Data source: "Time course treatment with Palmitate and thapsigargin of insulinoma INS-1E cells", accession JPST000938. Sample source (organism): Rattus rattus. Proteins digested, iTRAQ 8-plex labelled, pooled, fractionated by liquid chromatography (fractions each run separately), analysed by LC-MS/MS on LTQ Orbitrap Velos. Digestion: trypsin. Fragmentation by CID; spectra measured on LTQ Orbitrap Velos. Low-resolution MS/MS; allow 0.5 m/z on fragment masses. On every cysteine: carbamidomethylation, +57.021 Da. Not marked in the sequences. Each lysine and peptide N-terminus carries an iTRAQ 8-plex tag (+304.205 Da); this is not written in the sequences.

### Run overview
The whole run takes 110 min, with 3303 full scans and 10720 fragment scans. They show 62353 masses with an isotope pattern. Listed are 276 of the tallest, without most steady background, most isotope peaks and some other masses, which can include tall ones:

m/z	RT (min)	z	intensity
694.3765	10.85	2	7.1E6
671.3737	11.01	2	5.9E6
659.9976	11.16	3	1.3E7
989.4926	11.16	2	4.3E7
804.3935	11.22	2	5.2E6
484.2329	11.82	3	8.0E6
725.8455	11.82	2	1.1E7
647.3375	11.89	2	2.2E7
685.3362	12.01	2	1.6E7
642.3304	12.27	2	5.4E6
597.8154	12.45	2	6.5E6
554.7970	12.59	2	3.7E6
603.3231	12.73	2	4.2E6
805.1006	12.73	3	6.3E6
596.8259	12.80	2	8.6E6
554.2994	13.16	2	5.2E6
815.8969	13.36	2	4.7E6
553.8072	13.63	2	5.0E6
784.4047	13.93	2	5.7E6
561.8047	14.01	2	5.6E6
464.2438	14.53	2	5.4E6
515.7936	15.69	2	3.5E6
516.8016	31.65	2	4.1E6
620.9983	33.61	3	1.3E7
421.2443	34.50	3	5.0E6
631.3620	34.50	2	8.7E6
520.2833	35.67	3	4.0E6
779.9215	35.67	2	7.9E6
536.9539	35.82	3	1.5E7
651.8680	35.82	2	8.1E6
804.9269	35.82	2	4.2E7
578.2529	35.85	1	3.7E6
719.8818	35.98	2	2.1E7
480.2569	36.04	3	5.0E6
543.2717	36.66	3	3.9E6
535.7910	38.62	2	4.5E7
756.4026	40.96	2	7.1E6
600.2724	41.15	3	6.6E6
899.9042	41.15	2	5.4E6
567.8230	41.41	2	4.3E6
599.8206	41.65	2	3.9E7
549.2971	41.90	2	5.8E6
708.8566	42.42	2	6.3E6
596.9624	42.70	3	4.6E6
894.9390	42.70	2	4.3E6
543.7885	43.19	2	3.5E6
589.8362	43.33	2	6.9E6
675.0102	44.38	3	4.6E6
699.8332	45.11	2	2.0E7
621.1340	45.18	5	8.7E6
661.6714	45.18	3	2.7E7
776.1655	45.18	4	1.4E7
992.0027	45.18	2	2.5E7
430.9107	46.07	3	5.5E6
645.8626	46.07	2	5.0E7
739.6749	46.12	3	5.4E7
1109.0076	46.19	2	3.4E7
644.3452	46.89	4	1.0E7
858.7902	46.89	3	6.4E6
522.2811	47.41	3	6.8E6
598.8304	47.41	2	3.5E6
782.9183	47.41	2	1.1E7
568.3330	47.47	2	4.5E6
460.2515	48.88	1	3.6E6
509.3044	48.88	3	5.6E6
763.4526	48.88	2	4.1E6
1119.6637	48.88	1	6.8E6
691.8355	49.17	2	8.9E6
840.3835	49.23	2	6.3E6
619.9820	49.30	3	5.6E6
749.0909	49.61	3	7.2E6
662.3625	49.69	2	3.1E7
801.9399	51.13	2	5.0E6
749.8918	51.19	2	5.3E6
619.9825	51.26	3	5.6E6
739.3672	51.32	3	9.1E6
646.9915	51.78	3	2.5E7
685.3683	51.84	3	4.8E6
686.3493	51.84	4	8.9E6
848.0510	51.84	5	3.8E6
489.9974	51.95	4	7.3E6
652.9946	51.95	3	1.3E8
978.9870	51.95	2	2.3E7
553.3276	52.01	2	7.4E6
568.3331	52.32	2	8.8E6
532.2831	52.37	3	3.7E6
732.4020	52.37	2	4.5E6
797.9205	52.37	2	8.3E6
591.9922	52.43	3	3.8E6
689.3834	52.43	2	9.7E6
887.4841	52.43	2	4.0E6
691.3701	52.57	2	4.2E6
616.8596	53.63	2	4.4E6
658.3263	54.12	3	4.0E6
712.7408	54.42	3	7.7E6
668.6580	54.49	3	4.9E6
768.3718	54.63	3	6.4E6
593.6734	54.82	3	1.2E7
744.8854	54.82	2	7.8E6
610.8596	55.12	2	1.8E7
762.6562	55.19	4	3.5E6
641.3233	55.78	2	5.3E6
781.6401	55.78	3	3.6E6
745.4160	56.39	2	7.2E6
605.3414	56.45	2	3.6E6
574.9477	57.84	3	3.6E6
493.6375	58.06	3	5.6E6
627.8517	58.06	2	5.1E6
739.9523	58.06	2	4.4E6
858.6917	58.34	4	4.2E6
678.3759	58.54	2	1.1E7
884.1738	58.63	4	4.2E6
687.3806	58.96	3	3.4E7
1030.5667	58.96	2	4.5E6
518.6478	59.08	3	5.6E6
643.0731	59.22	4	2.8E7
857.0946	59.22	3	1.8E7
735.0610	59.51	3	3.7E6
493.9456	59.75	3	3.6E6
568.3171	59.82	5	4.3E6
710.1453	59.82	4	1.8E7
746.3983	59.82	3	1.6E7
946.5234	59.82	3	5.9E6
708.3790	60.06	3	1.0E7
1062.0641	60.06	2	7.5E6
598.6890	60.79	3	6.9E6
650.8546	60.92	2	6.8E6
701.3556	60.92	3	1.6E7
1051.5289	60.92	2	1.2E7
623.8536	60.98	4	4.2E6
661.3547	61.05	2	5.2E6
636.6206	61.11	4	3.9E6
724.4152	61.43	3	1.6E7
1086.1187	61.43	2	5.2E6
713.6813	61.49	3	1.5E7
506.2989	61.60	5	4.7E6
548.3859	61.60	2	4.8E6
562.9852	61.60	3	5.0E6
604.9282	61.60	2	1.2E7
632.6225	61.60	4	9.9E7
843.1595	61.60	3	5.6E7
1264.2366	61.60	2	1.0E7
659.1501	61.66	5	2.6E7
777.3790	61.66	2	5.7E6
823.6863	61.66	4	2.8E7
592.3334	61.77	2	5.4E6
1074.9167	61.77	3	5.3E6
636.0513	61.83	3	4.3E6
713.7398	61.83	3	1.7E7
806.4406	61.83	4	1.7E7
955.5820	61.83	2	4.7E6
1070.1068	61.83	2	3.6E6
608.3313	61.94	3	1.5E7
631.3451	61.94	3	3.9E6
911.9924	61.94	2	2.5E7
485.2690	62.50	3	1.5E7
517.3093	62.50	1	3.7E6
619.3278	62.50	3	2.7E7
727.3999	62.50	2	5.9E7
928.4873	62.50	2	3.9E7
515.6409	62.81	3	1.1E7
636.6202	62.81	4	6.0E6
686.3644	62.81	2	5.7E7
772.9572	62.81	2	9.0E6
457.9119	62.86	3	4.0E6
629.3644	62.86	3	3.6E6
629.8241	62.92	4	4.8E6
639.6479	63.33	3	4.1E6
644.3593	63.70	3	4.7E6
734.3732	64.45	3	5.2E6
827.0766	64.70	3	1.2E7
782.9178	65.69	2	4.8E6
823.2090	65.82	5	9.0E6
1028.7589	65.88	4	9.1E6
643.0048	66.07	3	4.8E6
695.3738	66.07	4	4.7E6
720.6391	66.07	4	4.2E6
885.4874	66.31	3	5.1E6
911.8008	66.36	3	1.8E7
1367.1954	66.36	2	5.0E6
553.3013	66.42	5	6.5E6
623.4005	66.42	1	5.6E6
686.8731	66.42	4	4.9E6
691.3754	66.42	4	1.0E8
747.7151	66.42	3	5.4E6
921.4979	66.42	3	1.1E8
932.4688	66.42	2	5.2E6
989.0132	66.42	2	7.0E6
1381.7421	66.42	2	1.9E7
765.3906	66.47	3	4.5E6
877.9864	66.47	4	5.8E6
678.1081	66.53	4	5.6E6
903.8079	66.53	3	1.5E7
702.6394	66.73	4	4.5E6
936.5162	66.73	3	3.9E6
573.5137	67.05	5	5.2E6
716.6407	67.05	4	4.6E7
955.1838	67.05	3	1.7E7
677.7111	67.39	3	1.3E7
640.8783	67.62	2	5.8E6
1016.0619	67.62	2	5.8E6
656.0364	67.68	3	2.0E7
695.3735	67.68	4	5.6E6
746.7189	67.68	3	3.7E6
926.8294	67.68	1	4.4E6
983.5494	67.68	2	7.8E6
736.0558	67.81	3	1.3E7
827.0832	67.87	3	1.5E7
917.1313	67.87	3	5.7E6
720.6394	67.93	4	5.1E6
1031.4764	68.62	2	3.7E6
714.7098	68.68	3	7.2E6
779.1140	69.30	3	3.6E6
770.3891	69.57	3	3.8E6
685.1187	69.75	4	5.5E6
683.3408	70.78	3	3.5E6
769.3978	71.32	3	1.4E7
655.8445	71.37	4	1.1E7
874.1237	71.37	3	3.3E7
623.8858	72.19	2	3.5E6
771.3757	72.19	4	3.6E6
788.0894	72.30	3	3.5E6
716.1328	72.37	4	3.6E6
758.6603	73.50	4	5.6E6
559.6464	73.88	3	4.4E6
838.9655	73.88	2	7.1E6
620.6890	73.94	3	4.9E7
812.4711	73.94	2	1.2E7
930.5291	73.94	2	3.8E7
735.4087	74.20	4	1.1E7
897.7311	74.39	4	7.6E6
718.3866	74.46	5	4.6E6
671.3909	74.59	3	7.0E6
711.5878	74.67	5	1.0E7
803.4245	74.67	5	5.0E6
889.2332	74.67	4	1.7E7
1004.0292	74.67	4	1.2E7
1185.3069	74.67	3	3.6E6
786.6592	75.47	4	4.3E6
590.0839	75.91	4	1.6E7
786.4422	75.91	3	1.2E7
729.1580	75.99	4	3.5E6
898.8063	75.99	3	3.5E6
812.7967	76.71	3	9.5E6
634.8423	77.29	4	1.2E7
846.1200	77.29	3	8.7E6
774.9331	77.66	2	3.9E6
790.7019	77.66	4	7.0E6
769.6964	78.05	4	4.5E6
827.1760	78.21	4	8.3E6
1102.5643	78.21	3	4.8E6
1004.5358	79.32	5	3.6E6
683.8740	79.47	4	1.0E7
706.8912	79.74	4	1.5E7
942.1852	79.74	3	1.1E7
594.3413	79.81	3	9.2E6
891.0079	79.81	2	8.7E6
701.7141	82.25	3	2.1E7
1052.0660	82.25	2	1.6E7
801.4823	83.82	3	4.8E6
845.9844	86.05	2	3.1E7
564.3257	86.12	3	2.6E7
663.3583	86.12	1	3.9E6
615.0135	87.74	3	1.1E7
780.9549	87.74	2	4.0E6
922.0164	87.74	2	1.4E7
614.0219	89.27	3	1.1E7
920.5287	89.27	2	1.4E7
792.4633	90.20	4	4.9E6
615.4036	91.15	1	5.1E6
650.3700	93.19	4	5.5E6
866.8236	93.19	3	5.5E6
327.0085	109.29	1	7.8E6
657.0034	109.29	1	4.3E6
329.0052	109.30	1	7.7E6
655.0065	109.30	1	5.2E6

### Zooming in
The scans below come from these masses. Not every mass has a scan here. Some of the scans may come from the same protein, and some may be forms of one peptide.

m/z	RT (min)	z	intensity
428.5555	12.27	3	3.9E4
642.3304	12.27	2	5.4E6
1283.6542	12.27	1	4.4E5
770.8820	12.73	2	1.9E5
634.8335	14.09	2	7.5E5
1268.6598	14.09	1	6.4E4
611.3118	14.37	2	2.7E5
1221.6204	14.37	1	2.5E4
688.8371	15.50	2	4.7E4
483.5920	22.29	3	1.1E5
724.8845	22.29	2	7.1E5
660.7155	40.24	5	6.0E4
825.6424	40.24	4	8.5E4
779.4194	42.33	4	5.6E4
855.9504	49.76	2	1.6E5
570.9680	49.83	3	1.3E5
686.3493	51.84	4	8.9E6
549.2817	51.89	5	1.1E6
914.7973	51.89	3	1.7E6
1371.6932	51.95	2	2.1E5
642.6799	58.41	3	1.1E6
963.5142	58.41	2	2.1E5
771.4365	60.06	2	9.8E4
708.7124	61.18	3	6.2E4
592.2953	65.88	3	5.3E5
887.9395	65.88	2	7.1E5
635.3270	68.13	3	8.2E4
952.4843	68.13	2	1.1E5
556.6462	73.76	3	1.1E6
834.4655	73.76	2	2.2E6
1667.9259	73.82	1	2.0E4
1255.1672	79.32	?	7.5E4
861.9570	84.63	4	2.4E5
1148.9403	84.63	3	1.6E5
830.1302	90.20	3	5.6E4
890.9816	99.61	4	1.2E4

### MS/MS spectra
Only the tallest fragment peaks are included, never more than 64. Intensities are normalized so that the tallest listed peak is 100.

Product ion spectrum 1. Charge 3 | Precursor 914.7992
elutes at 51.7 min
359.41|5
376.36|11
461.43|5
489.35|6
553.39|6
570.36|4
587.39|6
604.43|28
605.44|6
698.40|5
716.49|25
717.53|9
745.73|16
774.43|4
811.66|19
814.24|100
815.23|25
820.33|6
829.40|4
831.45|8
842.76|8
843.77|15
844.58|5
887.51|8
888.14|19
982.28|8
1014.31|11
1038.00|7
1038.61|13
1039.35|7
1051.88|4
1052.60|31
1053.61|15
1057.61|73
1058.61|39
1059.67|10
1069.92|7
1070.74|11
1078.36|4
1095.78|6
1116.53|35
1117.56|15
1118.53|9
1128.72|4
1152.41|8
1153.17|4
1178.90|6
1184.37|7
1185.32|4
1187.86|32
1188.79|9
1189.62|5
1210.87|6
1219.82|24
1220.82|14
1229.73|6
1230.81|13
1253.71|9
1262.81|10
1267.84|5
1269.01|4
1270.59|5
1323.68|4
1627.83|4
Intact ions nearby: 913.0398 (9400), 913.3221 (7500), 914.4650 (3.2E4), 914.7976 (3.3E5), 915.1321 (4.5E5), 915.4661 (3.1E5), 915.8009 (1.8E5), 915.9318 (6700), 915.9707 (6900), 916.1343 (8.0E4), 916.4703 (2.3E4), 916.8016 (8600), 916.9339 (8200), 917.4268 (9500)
First choice: ALDM[Oxidation]SYDHKPEDEVELAR (99%)
From: Protein phosphatase 1G (Ppm1g, F1LNI5, Rattus norvegicus)
Fragment matches:
359.41  y3+
587.39  y5+
716.49  y6+
831.45  y7+
1057.61  y9+
745.73  y10++
814.24  y11++
376.36  b1+
489.35  b2+
604.43  b3+
1116.53  b7+
1253.71  b8+
843.77  b9++
1014.31  b12++
570.36  y5-NH3+
698.40  y6-H2O+
461.43  a2+
605.44  b3+ isotope
717.53  y6+ isotope
1058.61  y9+ isotope
1117.56  b7+ isotope

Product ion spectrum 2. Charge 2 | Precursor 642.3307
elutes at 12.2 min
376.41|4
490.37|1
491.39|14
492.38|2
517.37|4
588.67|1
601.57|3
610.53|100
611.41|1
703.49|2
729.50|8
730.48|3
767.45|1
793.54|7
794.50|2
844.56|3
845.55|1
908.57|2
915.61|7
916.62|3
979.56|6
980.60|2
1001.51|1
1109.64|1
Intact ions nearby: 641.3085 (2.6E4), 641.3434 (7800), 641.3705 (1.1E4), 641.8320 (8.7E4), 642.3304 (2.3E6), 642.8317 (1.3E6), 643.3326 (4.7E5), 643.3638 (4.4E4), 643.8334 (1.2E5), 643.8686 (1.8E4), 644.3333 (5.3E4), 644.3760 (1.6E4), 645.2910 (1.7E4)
First choice: ADM[Oxidation]ETLQR (99%)
From: Threonine--tRNA ligase 1, cytoplasmic (Tars1, Q5XHY5, Rattus norvegicus)
Fragment matches:
517.37  y4+
793.54  y6+
376.41  b1+
491.39  b2+
767.45  b4+
1109.64  b7+
610.53  a3+
492.38  b2+ isotope
794.50  y6+ isotope

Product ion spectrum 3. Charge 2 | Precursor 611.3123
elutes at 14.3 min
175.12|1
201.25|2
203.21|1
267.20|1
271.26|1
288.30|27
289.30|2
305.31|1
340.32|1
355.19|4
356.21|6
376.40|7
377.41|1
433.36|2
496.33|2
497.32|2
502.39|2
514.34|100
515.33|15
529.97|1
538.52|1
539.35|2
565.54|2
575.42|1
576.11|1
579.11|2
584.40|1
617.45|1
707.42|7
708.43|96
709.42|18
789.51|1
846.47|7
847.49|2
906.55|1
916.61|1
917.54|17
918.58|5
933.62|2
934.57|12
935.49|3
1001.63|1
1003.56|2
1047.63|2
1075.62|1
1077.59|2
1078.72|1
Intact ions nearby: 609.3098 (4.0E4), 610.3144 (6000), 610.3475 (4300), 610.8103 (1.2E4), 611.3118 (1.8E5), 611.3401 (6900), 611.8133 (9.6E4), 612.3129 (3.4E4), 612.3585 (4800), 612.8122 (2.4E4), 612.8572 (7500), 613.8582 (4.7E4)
First choice: AGCDPELR (98%)
From: NF-kappa-B inhibitor alpha (Nfkbia, Q63746, Rattus norvegicus)
Fragment matches:
288.30  y2+
514.34  y4+
846.47  y7+
376.40  b1+
433.36  b2+
708.43  b4+
934.57  b6+
1047.63  b7+
497.32  y4-NH3+
917.54  b6-NH3+
377.41  b1+ isotope
515.33  y4+ isotope
709.42  b4+ isotope
847.49  y7+ isotope
918.58  b6-NH3+ isotope
935.49  b6+ isotope

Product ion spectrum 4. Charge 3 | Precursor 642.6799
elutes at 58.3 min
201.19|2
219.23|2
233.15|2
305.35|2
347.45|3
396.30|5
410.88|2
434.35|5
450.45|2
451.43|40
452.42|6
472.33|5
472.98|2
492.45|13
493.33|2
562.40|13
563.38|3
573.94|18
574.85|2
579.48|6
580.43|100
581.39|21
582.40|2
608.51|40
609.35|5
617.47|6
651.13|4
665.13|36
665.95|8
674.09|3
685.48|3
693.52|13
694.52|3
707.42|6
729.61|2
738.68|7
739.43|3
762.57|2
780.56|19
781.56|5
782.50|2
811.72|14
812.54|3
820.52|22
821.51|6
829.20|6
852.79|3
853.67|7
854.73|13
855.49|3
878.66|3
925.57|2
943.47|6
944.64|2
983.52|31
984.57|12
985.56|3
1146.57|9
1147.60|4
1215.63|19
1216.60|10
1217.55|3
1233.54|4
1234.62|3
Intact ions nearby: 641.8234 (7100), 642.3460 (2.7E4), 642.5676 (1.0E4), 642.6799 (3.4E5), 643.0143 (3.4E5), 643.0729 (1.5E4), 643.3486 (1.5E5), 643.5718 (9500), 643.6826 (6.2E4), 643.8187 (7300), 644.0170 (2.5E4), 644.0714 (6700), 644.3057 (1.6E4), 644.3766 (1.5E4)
First choice: ESGELYYSIEK (99%)
From: TP53-binding protein 1 (Tp53bp1, F1M842, Rattus norvegicus)
Fragment matches:
451.43  y1+
580.43  y2+
693.52  y3+
347.45  y3++
780.56  y4+
943.47  y5+
472.33  y5++
707.42  b4+
820.52  b5+
983.52  b6+
492.45  b6++
1146.57  b7+
573.94  b7++
1233.54  b8+
617.47  b8++
674.09  b9++
562.40  y2-H2O+
762.57  y4-H2O+
1215.63  b8-H2O+
608.51  b8-H2O++
665.13  b9-H2O++
452.42  y1+ isotope
581.39  y2+ isotope
781.56  y4+ isotope
821.51  b5+ isotope
944.64  y5+ isotope
984.57  b6+ isotope
1147.60  b7+ isotope
1216.60  b8-H2O+ isotope
1234.62  b8+ isotope

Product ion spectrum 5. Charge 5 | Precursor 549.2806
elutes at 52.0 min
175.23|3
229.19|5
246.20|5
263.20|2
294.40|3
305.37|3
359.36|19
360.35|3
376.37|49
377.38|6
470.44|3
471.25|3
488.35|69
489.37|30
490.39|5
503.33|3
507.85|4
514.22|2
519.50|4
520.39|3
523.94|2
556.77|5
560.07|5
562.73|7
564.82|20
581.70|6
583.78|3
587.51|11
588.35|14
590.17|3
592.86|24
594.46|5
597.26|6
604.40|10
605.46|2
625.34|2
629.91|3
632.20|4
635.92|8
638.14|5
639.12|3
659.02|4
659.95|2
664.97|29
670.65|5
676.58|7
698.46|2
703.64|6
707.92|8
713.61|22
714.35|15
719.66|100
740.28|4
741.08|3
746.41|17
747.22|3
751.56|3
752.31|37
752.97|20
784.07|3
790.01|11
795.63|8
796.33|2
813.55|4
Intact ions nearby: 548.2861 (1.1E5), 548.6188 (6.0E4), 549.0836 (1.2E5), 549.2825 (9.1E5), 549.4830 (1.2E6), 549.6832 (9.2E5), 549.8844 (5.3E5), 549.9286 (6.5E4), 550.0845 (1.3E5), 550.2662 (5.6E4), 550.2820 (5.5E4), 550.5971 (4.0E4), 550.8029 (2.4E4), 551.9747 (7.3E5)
The same neutral mass as scan 1, in a different charge state and at about the same time. Recurring here: that scan's b1+, b3+, y3+ and y5+.
First choice: ALDM[Oxidation]SYDHKPEDEVELAR (99%)
From: Protein phosphatase 1G (Ppm1g, F1LNI5, Rattus norvegicus)
Fragment matches:
175.23  y1+
246.20  y2+
359.36  y3+
488.35  y4+
587.51  y5+
635.92  y13+++
664.97  y14+++
752.31  y16+++
376.37  b1+
604.40  b3+
751.56  b4+
719.66  b13+++
795.63  b15+++
229.19  y2-NH3+
698.46  y6-H2O+
360.35  y3+ isotope
377.38  b1+ isotope
605.46  b3+ isotope

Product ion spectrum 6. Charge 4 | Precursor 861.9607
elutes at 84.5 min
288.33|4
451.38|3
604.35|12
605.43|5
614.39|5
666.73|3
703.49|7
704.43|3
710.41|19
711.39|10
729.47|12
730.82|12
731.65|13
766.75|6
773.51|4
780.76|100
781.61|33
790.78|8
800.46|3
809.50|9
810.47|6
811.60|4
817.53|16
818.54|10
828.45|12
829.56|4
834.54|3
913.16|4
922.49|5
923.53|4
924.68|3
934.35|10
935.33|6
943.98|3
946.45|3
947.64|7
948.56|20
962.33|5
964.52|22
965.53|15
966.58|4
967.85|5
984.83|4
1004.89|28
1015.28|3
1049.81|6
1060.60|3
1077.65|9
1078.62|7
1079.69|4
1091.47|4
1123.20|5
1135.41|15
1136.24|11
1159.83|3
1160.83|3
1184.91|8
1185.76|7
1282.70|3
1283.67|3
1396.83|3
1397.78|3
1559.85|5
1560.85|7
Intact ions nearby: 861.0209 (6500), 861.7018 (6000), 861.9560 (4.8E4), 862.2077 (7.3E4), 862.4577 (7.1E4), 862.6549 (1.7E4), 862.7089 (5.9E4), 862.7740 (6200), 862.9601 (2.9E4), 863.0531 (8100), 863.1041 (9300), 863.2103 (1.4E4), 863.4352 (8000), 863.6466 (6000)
First choice: LFEHPLYQGAVPPLTEGDVLFNVNSDIR (90%)
From: FAM20C (Fam20c, B1WBN7, Rattus norvegicus)
Fragment matches:
288.33  y2+
604.35  y5+
703.49  y6+
817.53  y7+
964.52  y8+
1077.65  y9+
730.82  b10++
1559.85  b11+
780.76  b11++
934.35  b14++
1135.41  b18++
1184.91  b19++
800.46  y7-NH3+
946.45  y8-H2O+
1060.60  y9-NH3+
1560.85  y14-H2O+
605.43  y5+ isotope
704.43  y6+ isotope
818.54  y7+ isotope
965.53  y8+ isotope
1078.62  y9+ isotope

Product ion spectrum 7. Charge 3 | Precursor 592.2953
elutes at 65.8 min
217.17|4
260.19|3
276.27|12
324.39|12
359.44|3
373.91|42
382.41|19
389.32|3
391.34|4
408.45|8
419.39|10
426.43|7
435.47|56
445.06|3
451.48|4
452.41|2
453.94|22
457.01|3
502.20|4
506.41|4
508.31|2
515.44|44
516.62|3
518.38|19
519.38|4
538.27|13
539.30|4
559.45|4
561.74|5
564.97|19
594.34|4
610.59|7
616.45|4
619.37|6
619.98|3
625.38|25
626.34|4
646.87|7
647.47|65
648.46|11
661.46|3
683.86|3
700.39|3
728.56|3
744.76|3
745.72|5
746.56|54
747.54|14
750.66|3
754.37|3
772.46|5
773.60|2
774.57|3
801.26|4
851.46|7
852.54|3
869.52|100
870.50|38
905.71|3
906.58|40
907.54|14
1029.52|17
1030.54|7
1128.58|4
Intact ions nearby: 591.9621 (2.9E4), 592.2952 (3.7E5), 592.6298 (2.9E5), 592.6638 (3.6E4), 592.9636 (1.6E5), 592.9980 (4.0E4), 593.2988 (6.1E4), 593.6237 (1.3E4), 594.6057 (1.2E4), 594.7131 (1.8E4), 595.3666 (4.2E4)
First choice: NVEVCPFSFDTR (99%)
From: TPX2, microtubule-associated protein homolog (Xenopus laevis) (Predicted), isoform CRA_a (Tpx2, A6KHR8, Rattus norvegicus)
Fragment matches:
276.27  y2+
538.27  y4+
625.38  y5+
772.46  y6+
869.52  y7+
435.47  y7++
1029.52  y8+
515.44  y8++
1128.58  y9+
564.97  y9++
419.39  b1+
518.38  b2+
647.47  b3+
324.39  b3++
746.56  b4+
373.91  b4++
906.58  b5+
453.94  b5++
750.66  b10++
851.46  y7-H2O+
728.56  b4-H2O+
519.38  b2+ isotope
539.30  y4+ isotope
626.34  y5+ isotope
648.46  b3+ isotope
747.54  b4+ isotope
773.60  y6+ isotope
852.54  y7-H2O+ isotope
870.50  y7+ isotope
907.54  b5+ isotope
1030.54  y8+ isotope

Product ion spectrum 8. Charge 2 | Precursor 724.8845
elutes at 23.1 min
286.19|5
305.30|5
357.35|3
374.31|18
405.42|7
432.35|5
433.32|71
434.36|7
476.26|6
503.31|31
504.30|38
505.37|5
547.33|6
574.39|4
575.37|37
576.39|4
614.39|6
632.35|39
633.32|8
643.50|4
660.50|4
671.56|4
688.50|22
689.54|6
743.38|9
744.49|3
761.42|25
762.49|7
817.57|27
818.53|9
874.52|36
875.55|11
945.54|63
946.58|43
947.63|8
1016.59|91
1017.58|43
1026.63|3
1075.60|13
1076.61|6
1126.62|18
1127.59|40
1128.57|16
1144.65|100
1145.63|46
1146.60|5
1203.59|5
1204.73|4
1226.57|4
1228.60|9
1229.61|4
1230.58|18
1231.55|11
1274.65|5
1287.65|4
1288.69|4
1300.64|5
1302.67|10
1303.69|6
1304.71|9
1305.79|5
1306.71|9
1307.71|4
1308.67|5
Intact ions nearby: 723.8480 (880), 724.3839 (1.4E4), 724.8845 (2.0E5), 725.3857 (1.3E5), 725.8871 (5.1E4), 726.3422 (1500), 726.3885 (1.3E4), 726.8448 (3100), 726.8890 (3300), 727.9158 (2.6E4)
First choice: QAALEEEQAR (99%)
From: Phosphatidylinositol-binding clathrin assembly protein (Picalm, O55012, Rattus norvegicus)
Fragment matches:
374.31  y3+
503.31  y4+
632.35  y5+
761.42  y6+
874.52  y7+
945.54  y8+
1016.59  y9+
433.32  b1+
504.30  b2+
575.37  b3+
688.50  b4+
817.57  b5+
1075.60  b7+
1203.59  b8+
1274.65  b9+
357.35  y3-NH3+
614.39  y5-H2O+
743.38  y6-H2O+
671.56  b4-NH3+
405.42  a1+
547.33  a3+
660.50  a4+
434.36  b1+ isotope
505.37  b2+ isotope
576.39  b3+ isotope
633.32  y5+ isotope
689.54  b4+ isotope
744.49  y6-H2O+ isotope
762.49  y6+ isotope
818.53  b5+ isotope
875.55  y7+ isotope
1017.58  y9+ isotope
1076.61  b7+ isotope
1204.73  b8+ isotope

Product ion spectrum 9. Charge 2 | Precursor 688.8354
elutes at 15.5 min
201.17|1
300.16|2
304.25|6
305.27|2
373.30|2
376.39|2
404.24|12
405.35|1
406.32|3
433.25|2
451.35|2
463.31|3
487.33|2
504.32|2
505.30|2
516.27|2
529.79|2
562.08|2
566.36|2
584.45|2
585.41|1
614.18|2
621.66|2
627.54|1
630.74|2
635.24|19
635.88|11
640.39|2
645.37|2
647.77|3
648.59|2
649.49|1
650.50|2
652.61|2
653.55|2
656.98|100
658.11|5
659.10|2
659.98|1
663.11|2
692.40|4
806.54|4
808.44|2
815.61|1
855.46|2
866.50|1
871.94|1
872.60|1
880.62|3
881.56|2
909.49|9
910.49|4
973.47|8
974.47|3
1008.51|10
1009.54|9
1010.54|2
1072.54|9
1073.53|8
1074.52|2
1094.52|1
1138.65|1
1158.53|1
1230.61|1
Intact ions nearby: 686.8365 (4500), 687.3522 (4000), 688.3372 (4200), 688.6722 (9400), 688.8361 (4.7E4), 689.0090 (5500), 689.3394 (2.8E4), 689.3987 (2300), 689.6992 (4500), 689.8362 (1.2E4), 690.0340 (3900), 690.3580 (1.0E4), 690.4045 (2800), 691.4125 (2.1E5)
First choice: VTYM[Oxidation]EEER (90%)
From: Heat shock 70 kDa protein 4 (Hspa4, O88600, Rattus norvegicus)
Fragment matches:
304.25  y2+
433.25  y3+
973.47  y7+
404.24  b1+
692.40  y5-NH3+
650.50  b3-H2O+
376.39  a1+
640.39  a3+
405.35  b1+ isotope
974.47  y7+ isotope

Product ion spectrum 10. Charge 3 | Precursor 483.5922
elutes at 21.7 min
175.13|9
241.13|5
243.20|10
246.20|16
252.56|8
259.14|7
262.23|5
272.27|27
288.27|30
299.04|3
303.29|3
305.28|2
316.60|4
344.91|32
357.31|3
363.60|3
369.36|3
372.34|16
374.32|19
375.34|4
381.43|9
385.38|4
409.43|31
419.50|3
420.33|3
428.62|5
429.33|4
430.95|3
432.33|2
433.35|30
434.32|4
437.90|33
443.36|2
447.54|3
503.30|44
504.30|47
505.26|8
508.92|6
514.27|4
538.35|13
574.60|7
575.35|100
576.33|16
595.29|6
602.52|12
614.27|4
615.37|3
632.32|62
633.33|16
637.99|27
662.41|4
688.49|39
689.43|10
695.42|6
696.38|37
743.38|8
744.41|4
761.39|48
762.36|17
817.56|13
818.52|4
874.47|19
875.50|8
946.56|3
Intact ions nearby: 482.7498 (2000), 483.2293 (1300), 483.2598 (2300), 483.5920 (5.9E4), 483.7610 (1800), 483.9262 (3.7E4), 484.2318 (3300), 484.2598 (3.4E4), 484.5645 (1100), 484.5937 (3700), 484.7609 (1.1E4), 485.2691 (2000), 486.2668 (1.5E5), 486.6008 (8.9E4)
Same neutral mass as scan 8, in a different charge state. Recurring here: that scan's b3+, b4+, b5+, y3+, y4+, y5+, y6+ and y7+.
First choice: QAALEEEQAR (99%)
From: Phosphatidylinositol-binding clathrin assembly protein (Picalm, O55012, Rattus norvegicus)
Fragment matches:
175.13  y1+
246.20  y2+
374.32  y3+
503.30  y4+
632.32  y5+
316.60  y5++
761.39  y6+
381.43  y6++
874.47  y7+
437.90  y7++
508.92  y9++
433.35  b1+
504.30  b2+
575.35  b3+
288.27  b3++
688.49  b4+
344.91  b4++
817.56  b5+
409.43  b5++
946.56  b6+
538.35  b7++
602.52  b8++
637.99  b9++
743.38  y6-H2O+
372.34  y6-H2O++
375.34  y3+ isotope
434.32  b1+ isotope
505.26  b2+ isotope
576.33  b3+ isotope
633.33  y5+ isotope
689.43  b4+ isotope
744.41  y6-H2O+ isotope
762.36  y6+ isotope
818.52  b5+ isotope
875.50  y7+ isotope

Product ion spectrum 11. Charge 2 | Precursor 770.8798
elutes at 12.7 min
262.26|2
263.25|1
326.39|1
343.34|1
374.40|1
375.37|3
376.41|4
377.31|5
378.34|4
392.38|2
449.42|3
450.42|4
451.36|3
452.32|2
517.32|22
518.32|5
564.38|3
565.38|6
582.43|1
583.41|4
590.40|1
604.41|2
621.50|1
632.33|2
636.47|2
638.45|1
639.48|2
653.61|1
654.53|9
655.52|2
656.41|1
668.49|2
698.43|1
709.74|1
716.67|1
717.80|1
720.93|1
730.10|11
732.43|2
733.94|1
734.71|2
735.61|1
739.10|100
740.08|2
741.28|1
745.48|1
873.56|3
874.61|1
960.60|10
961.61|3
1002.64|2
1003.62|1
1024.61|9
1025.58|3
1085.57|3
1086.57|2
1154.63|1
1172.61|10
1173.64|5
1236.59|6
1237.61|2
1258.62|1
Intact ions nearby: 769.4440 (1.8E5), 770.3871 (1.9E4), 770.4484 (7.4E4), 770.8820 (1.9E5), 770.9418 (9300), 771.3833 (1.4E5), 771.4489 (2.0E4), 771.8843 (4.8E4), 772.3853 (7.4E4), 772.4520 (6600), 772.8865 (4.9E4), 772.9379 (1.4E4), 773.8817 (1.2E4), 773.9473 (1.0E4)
First choice: SM[Oxidation]EQLDSSPAR (90%)
From: DSN1 component of MIS12 kinetochore complex (Dsn1, A0A8I6AFX7, Rattus norvegicus)
Fragment matches:
517.32  y5+
632.33  y6+
873.56  y8+
1002.64  y9+
1024.61  b6+
518.32  y5+ isotope
874.61  y8+ isotope
1003.62  y9+ isotope
1025.58  b6+ isotope

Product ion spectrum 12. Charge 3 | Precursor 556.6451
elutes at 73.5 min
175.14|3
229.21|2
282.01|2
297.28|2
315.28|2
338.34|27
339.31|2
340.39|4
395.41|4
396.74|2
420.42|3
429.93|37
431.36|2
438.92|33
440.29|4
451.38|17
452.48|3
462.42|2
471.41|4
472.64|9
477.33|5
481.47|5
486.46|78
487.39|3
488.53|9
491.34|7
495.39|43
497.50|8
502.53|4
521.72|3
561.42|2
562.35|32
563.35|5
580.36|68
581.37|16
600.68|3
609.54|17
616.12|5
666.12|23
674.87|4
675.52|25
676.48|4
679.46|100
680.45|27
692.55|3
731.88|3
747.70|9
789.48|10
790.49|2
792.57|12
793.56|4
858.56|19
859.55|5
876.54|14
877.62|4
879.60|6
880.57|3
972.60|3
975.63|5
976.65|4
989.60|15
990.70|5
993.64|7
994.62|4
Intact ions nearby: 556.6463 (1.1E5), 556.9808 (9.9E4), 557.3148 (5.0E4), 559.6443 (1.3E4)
First choice: DAAINSLVEIYR (99%)
From: Cytoplasmic linker associated protein 1 (Clasp1, F1LNQ9, Rattus norvegicus)
Fragment matches:
175.14  y1+
338.34  y2+
451.38  y3+
580.36  y4+
679.46  y5+
792.57  y6+
396.74  y6++
879.60  y7+
440.29  y7++
993.64  y8+
497.50  y8++
420.42  b1+
491.34  b2+
562.35  b3+
675.52  b4+
789.48  b5+
876.54  b6+
438.92  b6++
989.60  b7+
495.39  b7++
609.54  b9++
666.12  b10++
747.70  b11++
975.63  y8-H2O+
488.53  y8-H2O++
858.56  b6-H2O+
429.93  b6-H2O++
972.60  b7-NH3+
486.46  b7-H2O++
452.48  y3+ isotope
581.37  y4+ isotope
676.48  b4+ isotope
680.45  y5+ isotope
790.49  b5+ isotope
793.56  y6+ isotope
877.62  b6+ isotope
880.57  y7+ isotope
990.70  b7+ isotope
994.62  y8+ isotope

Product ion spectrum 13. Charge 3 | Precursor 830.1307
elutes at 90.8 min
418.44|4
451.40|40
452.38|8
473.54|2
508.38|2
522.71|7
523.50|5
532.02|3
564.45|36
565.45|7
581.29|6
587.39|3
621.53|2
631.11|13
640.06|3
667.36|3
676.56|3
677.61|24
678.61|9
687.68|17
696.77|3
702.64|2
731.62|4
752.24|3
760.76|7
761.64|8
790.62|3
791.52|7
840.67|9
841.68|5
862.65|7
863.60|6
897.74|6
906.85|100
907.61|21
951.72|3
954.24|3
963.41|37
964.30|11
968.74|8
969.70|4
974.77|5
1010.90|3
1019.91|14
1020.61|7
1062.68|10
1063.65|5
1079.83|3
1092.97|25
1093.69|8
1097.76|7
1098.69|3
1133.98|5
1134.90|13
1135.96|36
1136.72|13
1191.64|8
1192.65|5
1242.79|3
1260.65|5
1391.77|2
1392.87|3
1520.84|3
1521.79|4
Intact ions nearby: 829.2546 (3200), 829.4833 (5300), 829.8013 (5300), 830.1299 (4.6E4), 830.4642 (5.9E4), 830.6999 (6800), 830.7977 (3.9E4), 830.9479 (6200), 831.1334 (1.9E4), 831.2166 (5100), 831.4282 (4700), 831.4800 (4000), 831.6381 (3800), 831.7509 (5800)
First choice: M[Oxidation]EPLATVESLEQYLLK (99%)
From: E3 ubiquitin-protein ligase (Hectd1, D3ZLS5, Rattus norvegicus)
Fragment matches:
451.40  y1+
564.45  y2+
677.61  y3+
840.67  y4+
968.74  y5+
1097.76  y6+
581.29  b2+
791.52  b4+
862.65  b5+
1062.68  b7+
1191.64  b8+
640.06  b9++
1391.77  b10+
1520.84  b11+
906.85  b13++
963.41  b14++
1019.91  b15++
951.72  y5-NH3+
1079.83  y6-H2O+
587.39  b8-H2O++
631.11  b9-H2O++
687.68  b10-H2O++
565.45  y2+ isotope
678.61  y3+ isotope
841.68  y4+ isotope
969.70  y5+ isotope
1063.65  b7+ isotope
1098.69  y6+ isotope
1192.65  b8+ isotope
1392.87  b10+ isotope
1521.79  b11+ isotope

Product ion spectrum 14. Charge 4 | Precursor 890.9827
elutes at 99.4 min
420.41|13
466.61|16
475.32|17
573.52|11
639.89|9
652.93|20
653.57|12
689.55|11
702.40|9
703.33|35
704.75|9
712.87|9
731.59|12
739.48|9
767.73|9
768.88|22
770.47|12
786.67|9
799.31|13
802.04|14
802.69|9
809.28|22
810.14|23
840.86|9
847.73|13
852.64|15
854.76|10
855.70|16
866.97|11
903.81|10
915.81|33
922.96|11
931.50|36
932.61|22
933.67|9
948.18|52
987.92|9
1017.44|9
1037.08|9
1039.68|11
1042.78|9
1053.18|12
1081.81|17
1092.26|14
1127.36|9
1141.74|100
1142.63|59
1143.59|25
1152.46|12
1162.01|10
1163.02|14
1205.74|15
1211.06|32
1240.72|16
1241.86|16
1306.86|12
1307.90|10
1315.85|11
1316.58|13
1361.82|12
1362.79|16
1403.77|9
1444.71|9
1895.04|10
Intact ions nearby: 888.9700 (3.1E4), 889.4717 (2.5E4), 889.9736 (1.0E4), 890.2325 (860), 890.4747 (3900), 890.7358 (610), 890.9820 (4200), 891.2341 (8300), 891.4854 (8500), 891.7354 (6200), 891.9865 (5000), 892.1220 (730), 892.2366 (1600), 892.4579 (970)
First choice: SAAVQLIW[Dioxidation]VVSQLYPESIVPIPSSNEEIR (40%)
From: Integrator complex subunit 4 (Ints4, A0ABK0LSN0, Rattus norvegicus), if the peptide is right
Fragment matches:
931.50  y8+
1141.74  y10+
1240.72  y11+
915.81  y16++
1205.74  b8+
1403.77  b10+
1895.04  b14+
948.18  b14++
1211.06  b19++
1315.85  b21++
1152.46  b18-H2O++
1306.86  b21-H2O++
932.61  y8+ isotope
1142.63  y10+ isotope

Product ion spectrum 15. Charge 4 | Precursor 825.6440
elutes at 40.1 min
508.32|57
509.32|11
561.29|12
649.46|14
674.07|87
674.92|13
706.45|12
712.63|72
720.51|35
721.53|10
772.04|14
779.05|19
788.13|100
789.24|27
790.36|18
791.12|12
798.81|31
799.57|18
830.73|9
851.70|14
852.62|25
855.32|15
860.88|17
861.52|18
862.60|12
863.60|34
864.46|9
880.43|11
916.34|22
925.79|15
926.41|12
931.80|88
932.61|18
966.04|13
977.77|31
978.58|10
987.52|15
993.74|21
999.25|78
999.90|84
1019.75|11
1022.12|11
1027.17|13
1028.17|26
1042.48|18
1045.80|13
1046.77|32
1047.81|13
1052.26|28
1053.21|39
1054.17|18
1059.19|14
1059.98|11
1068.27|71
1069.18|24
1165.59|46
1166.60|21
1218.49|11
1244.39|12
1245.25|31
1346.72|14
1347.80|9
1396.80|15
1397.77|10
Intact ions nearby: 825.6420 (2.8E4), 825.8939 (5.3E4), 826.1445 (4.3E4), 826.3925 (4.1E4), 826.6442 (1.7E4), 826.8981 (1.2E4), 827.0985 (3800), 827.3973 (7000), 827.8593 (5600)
First choice: TSRPPVCEDIDECRDPSTCPDGK (99%)
From: Latent transforming growth factor beta binding protein 3 (Ltbp3, A0A8I6AVC5, Rattus norvegicus)
Fragment matches:
508.32  y2+
720.51  y4+
880.43  y5+
1165.59  y8+
798.81  y11++
863.60  y12++
977.77  y14++
649.46  b3+
1346.72  b9+
788.13  b11++
852.62  b12++
1068.27  b15++
712.63  b15+++
1396.80  b21++
779.05  b11-H2O++
1059.19  b15-H2O++
674.07  b9++ or b14+++
509.32  y2+ isotope
721.53  y4+ isotope
1166.60  y8+ isotope
1347.80  b9+ isotope

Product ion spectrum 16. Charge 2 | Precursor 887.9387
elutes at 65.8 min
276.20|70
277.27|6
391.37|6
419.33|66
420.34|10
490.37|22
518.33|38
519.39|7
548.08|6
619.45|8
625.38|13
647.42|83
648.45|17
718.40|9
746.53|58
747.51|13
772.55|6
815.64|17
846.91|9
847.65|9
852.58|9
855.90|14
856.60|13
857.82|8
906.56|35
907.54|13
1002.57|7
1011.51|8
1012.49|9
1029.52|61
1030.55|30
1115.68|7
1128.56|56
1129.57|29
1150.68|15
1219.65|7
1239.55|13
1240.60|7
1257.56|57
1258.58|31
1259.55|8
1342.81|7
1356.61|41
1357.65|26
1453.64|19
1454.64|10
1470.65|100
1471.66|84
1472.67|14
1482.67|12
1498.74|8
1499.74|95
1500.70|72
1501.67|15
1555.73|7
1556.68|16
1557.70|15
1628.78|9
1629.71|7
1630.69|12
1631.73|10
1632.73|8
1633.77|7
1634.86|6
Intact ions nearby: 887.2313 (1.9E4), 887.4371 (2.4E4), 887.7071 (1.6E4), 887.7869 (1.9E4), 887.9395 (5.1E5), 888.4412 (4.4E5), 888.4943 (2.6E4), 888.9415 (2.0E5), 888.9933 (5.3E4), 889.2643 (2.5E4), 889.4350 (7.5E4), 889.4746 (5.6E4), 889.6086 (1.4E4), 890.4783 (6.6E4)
The same neutral mass as scan 7, at another charge and at about the same time. Shared peaks include that scan's b3+, b4+, b5+, y2+, y5+, y6+, y8+ and y9+.
First choice: NVEVCPFSFDTR (99%)
From: TPX2, microtubule-associated protein homolog (Xenopus laevis) (Predicted), isoform CRA_a (Tpx2, A6KHR8, Rattus norvegicus)
Fragment matches:
276.20  y2+
625.38  y5+
772.55  y6+
1029.52  y8+
1128.56  y9+
1257.56  y10+
1356.61  y11+
419.33  b1+
518.33  b2+
647.42  b3+
746.53  b4+
906.56  b5+
1150.68  b7+
1499.74  b10+
1011.51  y8-H2O+
1012.49  y8-NH3+
1239.55  y10-H2O+
1219.65  b8-H2O+
1482.67  b10-NH3+
490.37  a2+
619.45  a3+
718.40  a4+
420.34  b1+ isotope
519.39  b2+ isotope
648.45  b3+ isotope
747.51  b4+ isotope
907.54  b5+ isotope
1030.55  y8+ isotope
1129.57  y9+ isotope
1258.58  y10+ isotope
1357.65  y11+ isotope
1500.70  b10+ isotope

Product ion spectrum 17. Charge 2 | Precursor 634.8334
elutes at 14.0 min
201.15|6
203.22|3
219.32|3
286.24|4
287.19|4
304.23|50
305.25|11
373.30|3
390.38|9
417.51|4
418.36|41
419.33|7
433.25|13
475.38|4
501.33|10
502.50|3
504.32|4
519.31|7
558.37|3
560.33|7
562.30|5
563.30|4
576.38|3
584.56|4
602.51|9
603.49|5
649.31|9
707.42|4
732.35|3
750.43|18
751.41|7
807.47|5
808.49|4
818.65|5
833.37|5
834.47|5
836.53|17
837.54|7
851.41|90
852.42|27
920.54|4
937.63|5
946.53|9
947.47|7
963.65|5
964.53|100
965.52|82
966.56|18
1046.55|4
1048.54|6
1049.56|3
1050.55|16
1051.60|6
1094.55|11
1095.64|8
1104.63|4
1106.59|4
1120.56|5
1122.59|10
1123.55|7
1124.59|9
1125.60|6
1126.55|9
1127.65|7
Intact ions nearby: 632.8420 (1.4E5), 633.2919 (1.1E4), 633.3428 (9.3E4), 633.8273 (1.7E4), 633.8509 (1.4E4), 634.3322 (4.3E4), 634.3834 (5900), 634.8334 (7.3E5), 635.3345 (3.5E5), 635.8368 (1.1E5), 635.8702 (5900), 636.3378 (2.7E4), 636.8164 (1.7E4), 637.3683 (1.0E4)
First choice: LTTSEEER (99%)
From: TP53-binding protein 1 (Tp53bp1, F1M842, Rattus norvegicus)
Fragment matches:
304.23  y2+
433.25  y3+
562.30  y4+
649.31  y5+
750.43  y6+
851.41  y7+
418.36  b1+
519.31  b2+
707.42  b4+
836.53  b5+
1094.55  b7+
286.24  y2-H2O+
287.19  y2-NH3+
732.35  y6-H2O+
833.37  y7-H2O+
501.33  b2-H2O+
602.51  b3-H2O+
390.38  a1+
419.33  b1+ isotope
502.50  b2-H2O+ isotope
751.41  y6+ isotope
837.54  b5+ isotope
852.42  y7+ isotope
1095.64  b7+ isotope

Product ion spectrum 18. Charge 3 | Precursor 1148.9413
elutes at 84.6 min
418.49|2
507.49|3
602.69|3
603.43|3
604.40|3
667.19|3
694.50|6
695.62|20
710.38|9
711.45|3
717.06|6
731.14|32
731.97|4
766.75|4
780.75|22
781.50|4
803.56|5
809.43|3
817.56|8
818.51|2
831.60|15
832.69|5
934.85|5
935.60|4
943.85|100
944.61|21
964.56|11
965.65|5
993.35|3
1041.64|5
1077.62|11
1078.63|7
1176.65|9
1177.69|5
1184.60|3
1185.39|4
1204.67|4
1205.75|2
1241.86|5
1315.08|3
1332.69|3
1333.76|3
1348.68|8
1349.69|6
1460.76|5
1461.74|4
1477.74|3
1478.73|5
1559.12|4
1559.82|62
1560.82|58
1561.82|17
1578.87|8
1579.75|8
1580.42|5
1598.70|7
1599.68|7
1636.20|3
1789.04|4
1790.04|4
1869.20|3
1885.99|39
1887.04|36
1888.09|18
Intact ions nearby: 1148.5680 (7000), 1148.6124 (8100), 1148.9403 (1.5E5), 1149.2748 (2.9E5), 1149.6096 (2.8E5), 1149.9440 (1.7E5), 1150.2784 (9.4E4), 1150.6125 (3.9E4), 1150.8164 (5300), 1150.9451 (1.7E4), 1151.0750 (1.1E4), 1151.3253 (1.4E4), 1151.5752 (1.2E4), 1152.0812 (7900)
Same neutral mass as scan 6, in a different charge state and at about the same time. The peaks in common include scan 6's b10++, b11+, b11++, b19++, y5+, y7+, y8+ and y9+.
First choice: LFEHPLYQGAVPPLTEGDVLFNVNSDIR (99%)
From: FAM20C (Fam20c, B1WBN7, Rattus norvegicus)
Fragment matches:
604.40  y5+
817.56  y7+
964.56  y8+
1077.62  y9+
1176.65  y10+
1348.68  y12+
1477.74  y13+
1578.87  y14+
1789.04  y16+
1885.99  y17+
943.85  y17++
993.35  y18++
418.49  b1+
694.50  b3+
831.60  b4+
1041.64  b6+
1204.67  b7+
1332.69  b8+
695.62  b9++
731.14  b10++
1559.82  b11+
780.75  b11++
1184.60  b19++
1579.75  b26++
803.56  a4+
818.51  y7+ isotope
832.69  b4+ isotope
965.65  y8+ isotope
1078.63  y9+ isotope
1177.69  y10+ isotope
1205.75  b7+ isotope
1333.76  b8+ isotope
1349.69  y12+ isotope
1560.82  b11+ isotope
1790.04  y16+ isotope
1887.04  y17+ isotope

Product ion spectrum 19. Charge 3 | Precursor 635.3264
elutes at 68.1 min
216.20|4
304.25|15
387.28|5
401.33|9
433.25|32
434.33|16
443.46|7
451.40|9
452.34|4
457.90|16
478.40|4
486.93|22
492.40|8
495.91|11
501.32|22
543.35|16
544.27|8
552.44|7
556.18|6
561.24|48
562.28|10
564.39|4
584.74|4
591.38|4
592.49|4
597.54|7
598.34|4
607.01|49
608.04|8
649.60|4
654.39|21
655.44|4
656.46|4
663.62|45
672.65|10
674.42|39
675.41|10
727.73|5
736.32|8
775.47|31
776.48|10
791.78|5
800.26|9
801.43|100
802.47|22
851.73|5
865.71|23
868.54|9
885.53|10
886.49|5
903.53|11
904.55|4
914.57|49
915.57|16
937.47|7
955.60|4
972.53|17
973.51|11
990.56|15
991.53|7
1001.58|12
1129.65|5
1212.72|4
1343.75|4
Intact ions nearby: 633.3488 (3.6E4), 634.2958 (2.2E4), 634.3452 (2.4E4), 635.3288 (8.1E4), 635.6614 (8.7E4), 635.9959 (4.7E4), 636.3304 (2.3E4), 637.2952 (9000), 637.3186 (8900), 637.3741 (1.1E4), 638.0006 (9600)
First choice: EYGFISQTLQEER (99%)
From: Transmembrane and coiled-coil domain family 3 (Tmcc3, A0ABK0LNJ4, Rattus norvegicus)
Fragment matches:
304.25  y2+
433.25  y3+
561.24  y4+
674.42  y5+
775.47  y6+
903.53  y7+
990.56  y8+
495.91  y8++
552.44  y9++
597.54  b2+
801.43  b4+
401.33  b4++
914.57  b5+
457.90  b5++
1001.58  b6+
501.32  b6++
1129.65  b7+
1343.75  b9+
672.65  b9++
865.71  b12++
656.46  y5-H2O+
885.53  y7-H2O+
443.46  y7-H2O++
972.53  y8-H2O+
486.93  y8-H2O++
492.40  b6-H2O++
1212.72  b8-H2O+
607.01  b8-H2O++
663.62  b9-H2O++
543.35  y4-H2O+ or y9-H2O++
654.39  b3+ or y11++
736.32  b10++ or y12++
562.28  y4+ isotope
598.34  b2+ isotope
675.41  y5+ isotope
776.48  y6+ isotope
802.47  b4+ isotope
904.55  y7+ isotope
915.57  b5+ isotope
973.51  y8-H2O+ isotope
991.53  y8+ isotope

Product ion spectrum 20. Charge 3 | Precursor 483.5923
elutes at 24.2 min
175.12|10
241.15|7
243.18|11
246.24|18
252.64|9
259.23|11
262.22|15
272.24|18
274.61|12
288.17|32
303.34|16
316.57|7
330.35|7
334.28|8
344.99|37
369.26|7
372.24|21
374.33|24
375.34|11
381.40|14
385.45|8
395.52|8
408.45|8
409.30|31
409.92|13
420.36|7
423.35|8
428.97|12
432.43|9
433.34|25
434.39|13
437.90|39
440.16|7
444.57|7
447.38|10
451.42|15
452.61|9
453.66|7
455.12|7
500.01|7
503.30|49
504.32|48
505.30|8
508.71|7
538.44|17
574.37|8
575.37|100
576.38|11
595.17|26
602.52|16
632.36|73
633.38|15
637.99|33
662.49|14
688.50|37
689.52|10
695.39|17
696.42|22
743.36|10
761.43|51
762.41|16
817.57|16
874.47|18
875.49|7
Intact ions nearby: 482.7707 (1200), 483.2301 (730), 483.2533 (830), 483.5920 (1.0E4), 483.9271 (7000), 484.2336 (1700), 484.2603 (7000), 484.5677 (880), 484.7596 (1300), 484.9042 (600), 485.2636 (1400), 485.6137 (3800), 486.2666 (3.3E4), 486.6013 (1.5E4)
Same precursor as scan 10, but 3 min later. The peaks in common include that scan's y4+, y5+, y5++, y6+, y6++, y7+, y7++ and y9++.
First choice: QAALEEEQAR (99%)
From: Phosphatidylinositol-binding clathrin assembly protein (Picalm, O55012, Rattus norvegicus)
Fragment matches:
175.12  y1+
246.24  y2+
374.33  y3+
503.30  y4+
632.36  y5+
316.57  y5++
761.43  y6+
381.40  y6++
874.47  y7+
437.90  y7++
508.71  y9++
433.34  b1+
575.37  b3+
688.50  b4+
344.99  b4++
817.57  b5+
409.30  b5++
538.44  b7++
602.52  b8++
637.99  b9++
500.01  y9-H2O++
576.38  b3+ isotope
633.38  y5+ isotope
689.52  b4+ isotope
762.41  y6+ isotope
875.49  y7+ isotope

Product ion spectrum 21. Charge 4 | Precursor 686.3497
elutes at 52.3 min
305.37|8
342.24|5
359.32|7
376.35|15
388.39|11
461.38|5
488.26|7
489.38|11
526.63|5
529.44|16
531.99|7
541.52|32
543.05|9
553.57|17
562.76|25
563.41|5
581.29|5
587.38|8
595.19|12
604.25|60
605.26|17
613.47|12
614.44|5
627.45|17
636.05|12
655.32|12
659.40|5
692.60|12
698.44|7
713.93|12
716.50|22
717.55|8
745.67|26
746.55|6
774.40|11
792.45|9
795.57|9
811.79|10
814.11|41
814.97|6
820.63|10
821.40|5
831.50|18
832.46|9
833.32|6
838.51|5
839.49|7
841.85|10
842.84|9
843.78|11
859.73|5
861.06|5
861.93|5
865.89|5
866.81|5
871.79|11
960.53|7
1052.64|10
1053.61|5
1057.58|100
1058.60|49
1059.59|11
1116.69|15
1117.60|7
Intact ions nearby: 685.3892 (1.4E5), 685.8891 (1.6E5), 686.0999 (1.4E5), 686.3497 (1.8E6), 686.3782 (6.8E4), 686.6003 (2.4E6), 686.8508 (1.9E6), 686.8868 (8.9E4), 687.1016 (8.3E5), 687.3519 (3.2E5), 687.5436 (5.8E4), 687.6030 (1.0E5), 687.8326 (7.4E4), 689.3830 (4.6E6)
Same neutral mass as scan 5, in a different charge state and at about the same time. Recurring here: scan 5's b1+, b3+, b15+++, y3+, y4+, y5+ and y13+++.
First choice: ALDM[Oxidation]SYDHKPEDEVELAR (99%)
From: Protein phosphatase 1G (Ppm1g, F1LNI5, Rattus norvegicus)
Fragment matches:
359.32  y3+
488.26  y4+
587.38  y5+
716.50  y6+
831.50  y7+
960.53  y8+
1057.58  y9+
529.44  y9++
745.67  y10++
814.11  y11++
543.05  y11+++
871.79  y12++
636.05  y13+++
376.35  b1+
489.38  b2+
604.25  b3+
838.51  b5+
1116.69  b7+
627.45  b8++
843.78  b9++
595.19  b10+++
795.57  b15+++
342.24  y3-NH3+
698.44  y6-H2O+
461.38  a2+
605.26  b3+ isotope
717.55  y6+ isotope
832.46  y7+ isotope
1058.60  y9+ isotope
1117.60  b7+ isotope

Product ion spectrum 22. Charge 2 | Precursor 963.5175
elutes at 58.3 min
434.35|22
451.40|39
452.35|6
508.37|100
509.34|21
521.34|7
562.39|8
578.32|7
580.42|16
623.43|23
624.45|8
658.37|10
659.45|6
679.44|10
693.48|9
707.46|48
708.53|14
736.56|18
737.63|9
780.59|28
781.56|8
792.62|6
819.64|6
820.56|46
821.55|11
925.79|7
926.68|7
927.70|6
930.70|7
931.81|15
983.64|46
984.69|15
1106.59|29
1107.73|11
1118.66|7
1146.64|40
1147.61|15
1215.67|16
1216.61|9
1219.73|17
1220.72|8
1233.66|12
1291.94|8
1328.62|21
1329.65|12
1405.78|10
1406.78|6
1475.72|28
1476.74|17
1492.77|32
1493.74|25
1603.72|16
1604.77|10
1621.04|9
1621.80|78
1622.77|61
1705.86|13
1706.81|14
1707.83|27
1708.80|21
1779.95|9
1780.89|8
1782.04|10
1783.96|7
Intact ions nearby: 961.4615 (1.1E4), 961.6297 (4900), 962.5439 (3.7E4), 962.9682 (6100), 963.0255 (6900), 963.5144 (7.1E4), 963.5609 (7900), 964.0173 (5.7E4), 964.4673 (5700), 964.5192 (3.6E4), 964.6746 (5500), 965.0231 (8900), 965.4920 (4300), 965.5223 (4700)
Same neutral mass as scan 4, at another charge and at about the same time. The peaks in common include that scan's b5+, b6+, b7+, b8+, y1+, y2+, y3+ and y4+.
First choice: ESGELYYSIEK (99%)
From: TP53-binding protein 1 (Tp53bp1, F1M842, Rattus norvegicus)
Fragment matches:
451.40  y1+
580.42  y2+
693.48  y3+
780.59  y4+
1106.59  y6+
1219.73  y7+
1405.78  y9+
1492.77  y10+
434.35  b1+
521.34  b2+
578.32  b3+
707.46  b4+
820.56  b5+
983.64  b6+
1146.64  b7+
1233.66  b8+
1475.72  b10+
562.39  y2-H2O+
926.68  y5-NH3+
1215.67  b8-H2O+
679.44  a4+
792.62  a5+
1118.66  a7+
452.35  y1+ isotope
708.53  b4+ isotope
781.56  y4+ isotope
821.55  b5+ isotope
984.69  b6+ isotope
1107.73  y6+ isotope
1147.61  b7+ isotope
1216.61  b8-H2O+ isotope
1220.72  y7+ isotope
1406.78  y9+ isotope
1476.74  b10+ isotope
1493.74  y10+ isotope

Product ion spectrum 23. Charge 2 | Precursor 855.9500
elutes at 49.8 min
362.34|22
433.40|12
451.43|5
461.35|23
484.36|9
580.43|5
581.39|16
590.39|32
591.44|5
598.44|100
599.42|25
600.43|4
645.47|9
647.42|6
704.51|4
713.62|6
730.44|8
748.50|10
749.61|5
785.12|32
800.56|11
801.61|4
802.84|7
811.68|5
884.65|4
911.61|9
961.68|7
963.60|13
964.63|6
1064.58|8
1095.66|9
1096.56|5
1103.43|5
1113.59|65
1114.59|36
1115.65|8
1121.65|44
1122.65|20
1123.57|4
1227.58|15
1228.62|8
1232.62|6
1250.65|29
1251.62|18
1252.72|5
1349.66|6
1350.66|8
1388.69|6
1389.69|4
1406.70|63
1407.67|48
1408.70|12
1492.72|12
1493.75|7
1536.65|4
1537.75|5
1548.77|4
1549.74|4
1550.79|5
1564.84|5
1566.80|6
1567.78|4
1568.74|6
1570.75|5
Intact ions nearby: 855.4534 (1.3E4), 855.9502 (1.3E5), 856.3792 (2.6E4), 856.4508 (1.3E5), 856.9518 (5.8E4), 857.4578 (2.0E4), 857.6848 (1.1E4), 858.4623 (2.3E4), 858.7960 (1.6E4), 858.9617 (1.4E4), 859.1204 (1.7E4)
First choice: GVEGTYSDNPIVR (99%)
From: N-acetylglucosamine-1-phosphotransferase subunits alpha/beta (Gnptab, D3ZKE0, Rattus norvegicus)
Fragment matches:
484.36  y4+
598.44  y5+
800.56  y7+
963.60  y8+
1064.58  y9+
1121.65  y10+
1250.65  y11+
1349.66  y12+
362.34  b1+
461.35  b2+
590.39  b3+
647.42  b4+
748.50  b5+
911.61  b6+
1113.59  b8+
1227.58  b9+
580.43  y5-H2O+
581.39  y5-NH3+
1232.62  y11-H2O+
730.44  b5-H2O+
1095.66  b8-H2O+
433.40  a2+
591.44  b3+ isotope
599.42  y5+ isotope
749.61  b5+ isotope
801.61  y7+ isotope
964.63  y8+ isotope
1096.56  b8-H2O+ isotope
1114.59  b8+ isotope
1122.65  y10+ isotope
1228.62  b9+ isotope
1251.62  y11+ isotope

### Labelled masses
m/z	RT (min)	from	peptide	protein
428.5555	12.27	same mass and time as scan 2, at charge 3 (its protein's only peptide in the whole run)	ADM[Oxidation]ETLQR	Tars1 (rests on one peptide)
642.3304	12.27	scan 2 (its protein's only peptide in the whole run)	ADM[Oxidation]ETLQR	Tars1 (rests on one peptide)
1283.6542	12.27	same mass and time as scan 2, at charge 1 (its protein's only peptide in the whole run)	ADM[Oxidation]ETLQR	Tars1 (rests on one peptide)
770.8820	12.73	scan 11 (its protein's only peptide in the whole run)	SM[Oxidation]EQLDSSPAR	Dsn1 (rests on one peptide)
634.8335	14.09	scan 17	LTTSEEER	Tp53bp1
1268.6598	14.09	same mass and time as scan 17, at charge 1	LTTSEEER	Tp53bp1
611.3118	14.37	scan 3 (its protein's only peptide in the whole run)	AGCDPELR	Nfkbia (rests on one peptide)
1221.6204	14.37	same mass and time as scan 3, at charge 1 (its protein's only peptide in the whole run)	AGCDPELR	Nfkbia (rests on one peptide)
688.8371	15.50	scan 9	VTYM[Oxidation]EEER	Hspa4
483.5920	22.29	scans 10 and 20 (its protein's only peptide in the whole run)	QAALEEEQAR	Picalm (rests on one peptide)
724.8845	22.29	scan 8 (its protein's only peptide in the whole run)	QAALEEEQAR	Picalm (rests on one peptide)
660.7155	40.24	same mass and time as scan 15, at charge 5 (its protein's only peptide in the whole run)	TSRPPVCEDIDECRDPSTCPDGK	Ltbp3 (rests on one peptide)
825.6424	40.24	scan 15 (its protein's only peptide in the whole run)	TSRPPVCEDIDECRDPSTCPDGK	Ltbp3 (rests on one peptide)
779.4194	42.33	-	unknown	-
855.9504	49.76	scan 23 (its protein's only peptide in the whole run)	GVEGTYSDNPIVR	Gnptab (rests on one peptide)
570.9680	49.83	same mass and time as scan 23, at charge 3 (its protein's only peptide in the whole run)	GVEGTYSDNPIVR	Gnptab (rests on one peptide)
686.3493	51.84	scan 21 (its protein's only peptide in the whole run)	ALDM[Oxidation]SYDHKPEDEVELAR	Ppm1g (rests on one peptide)
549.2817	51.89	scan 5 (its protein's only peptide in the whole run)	ALDM[Oxidation]SYDHKPEDEVELAR	Ppm1g (rests on one peptide)
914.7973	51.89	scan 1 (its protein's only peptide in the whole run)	ALDM[Oxidation]SYDHKPEDEVELAR	Ppm1g (rests on one peptide)
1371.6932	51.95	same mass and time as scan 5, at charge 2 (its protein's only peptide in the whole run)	ALDM[Oxidation]SYDHKPEDEVELAR	Ppm1g (rests on one peptide)
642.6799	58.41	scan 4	ESGELYYSIEK	Tp53bp1
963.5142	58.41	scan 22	ESGELYYSIEK	Tp53bp1
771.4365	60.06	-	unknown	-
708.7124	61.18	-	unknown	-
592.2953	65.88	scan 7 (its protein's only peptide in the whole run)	NVEVCPFSFDTR	Tpx2 (rests on one peptide)
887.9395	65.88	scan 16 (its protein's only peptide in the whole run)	NVEVCPFSFDTR	Tpx2 (rests on one peptide)
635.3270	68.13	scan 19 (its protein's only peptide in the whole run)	EYGFISQTLQEER	Tmcc3 (rests on one peptide)
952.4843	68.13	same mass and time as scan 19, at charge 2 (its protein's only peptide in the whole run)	EYGFISQTLQEER	Tmcc3 (rests on one peptide)
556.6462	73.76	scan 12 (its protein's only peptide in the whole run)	DAAINSLVEIYR	Clasp1 (rests on one peptide)
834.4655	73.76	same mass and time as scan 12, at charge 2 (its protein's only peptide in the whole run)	DAAINSLVEIYR	Clasp1 (rests on one peptide)
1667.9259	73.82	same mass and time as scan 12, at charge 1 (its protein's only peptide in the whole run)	DAAINSLVEIYR	Clasp1 (rests on one peptide)
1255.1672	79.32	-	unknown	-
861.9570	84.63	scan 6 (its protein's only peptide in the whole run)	LFEHPLYQGAVPPLTEGDVLFNVNSDIR	Fam20c (rests on one peptide)
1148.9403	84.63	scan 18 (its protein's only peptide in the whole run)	LFEHPLYQGAVPPLTEGDVLFNVNSDIR	Fam20c (rests on one peptide)
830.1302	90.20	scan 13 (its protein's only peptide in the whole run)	M[Oxidation]EPLATVESLEQYLLK	Hectd1 (rests on one peptide)
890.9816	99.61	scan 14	SAAVQLIW[Dioxidation]VVSQLYPESIVPIPSSNEEIR (only a guess)	Ints4, if the peptide is right

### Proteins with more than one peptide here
- Scans 4, 17 and 22: 2 peptides of TP53-binding protein 1 (Tp53bp1, F1M842, Rattus norvegicus). These scans cover residues 1564-1574 and 1670-1677 of its 1972 residues.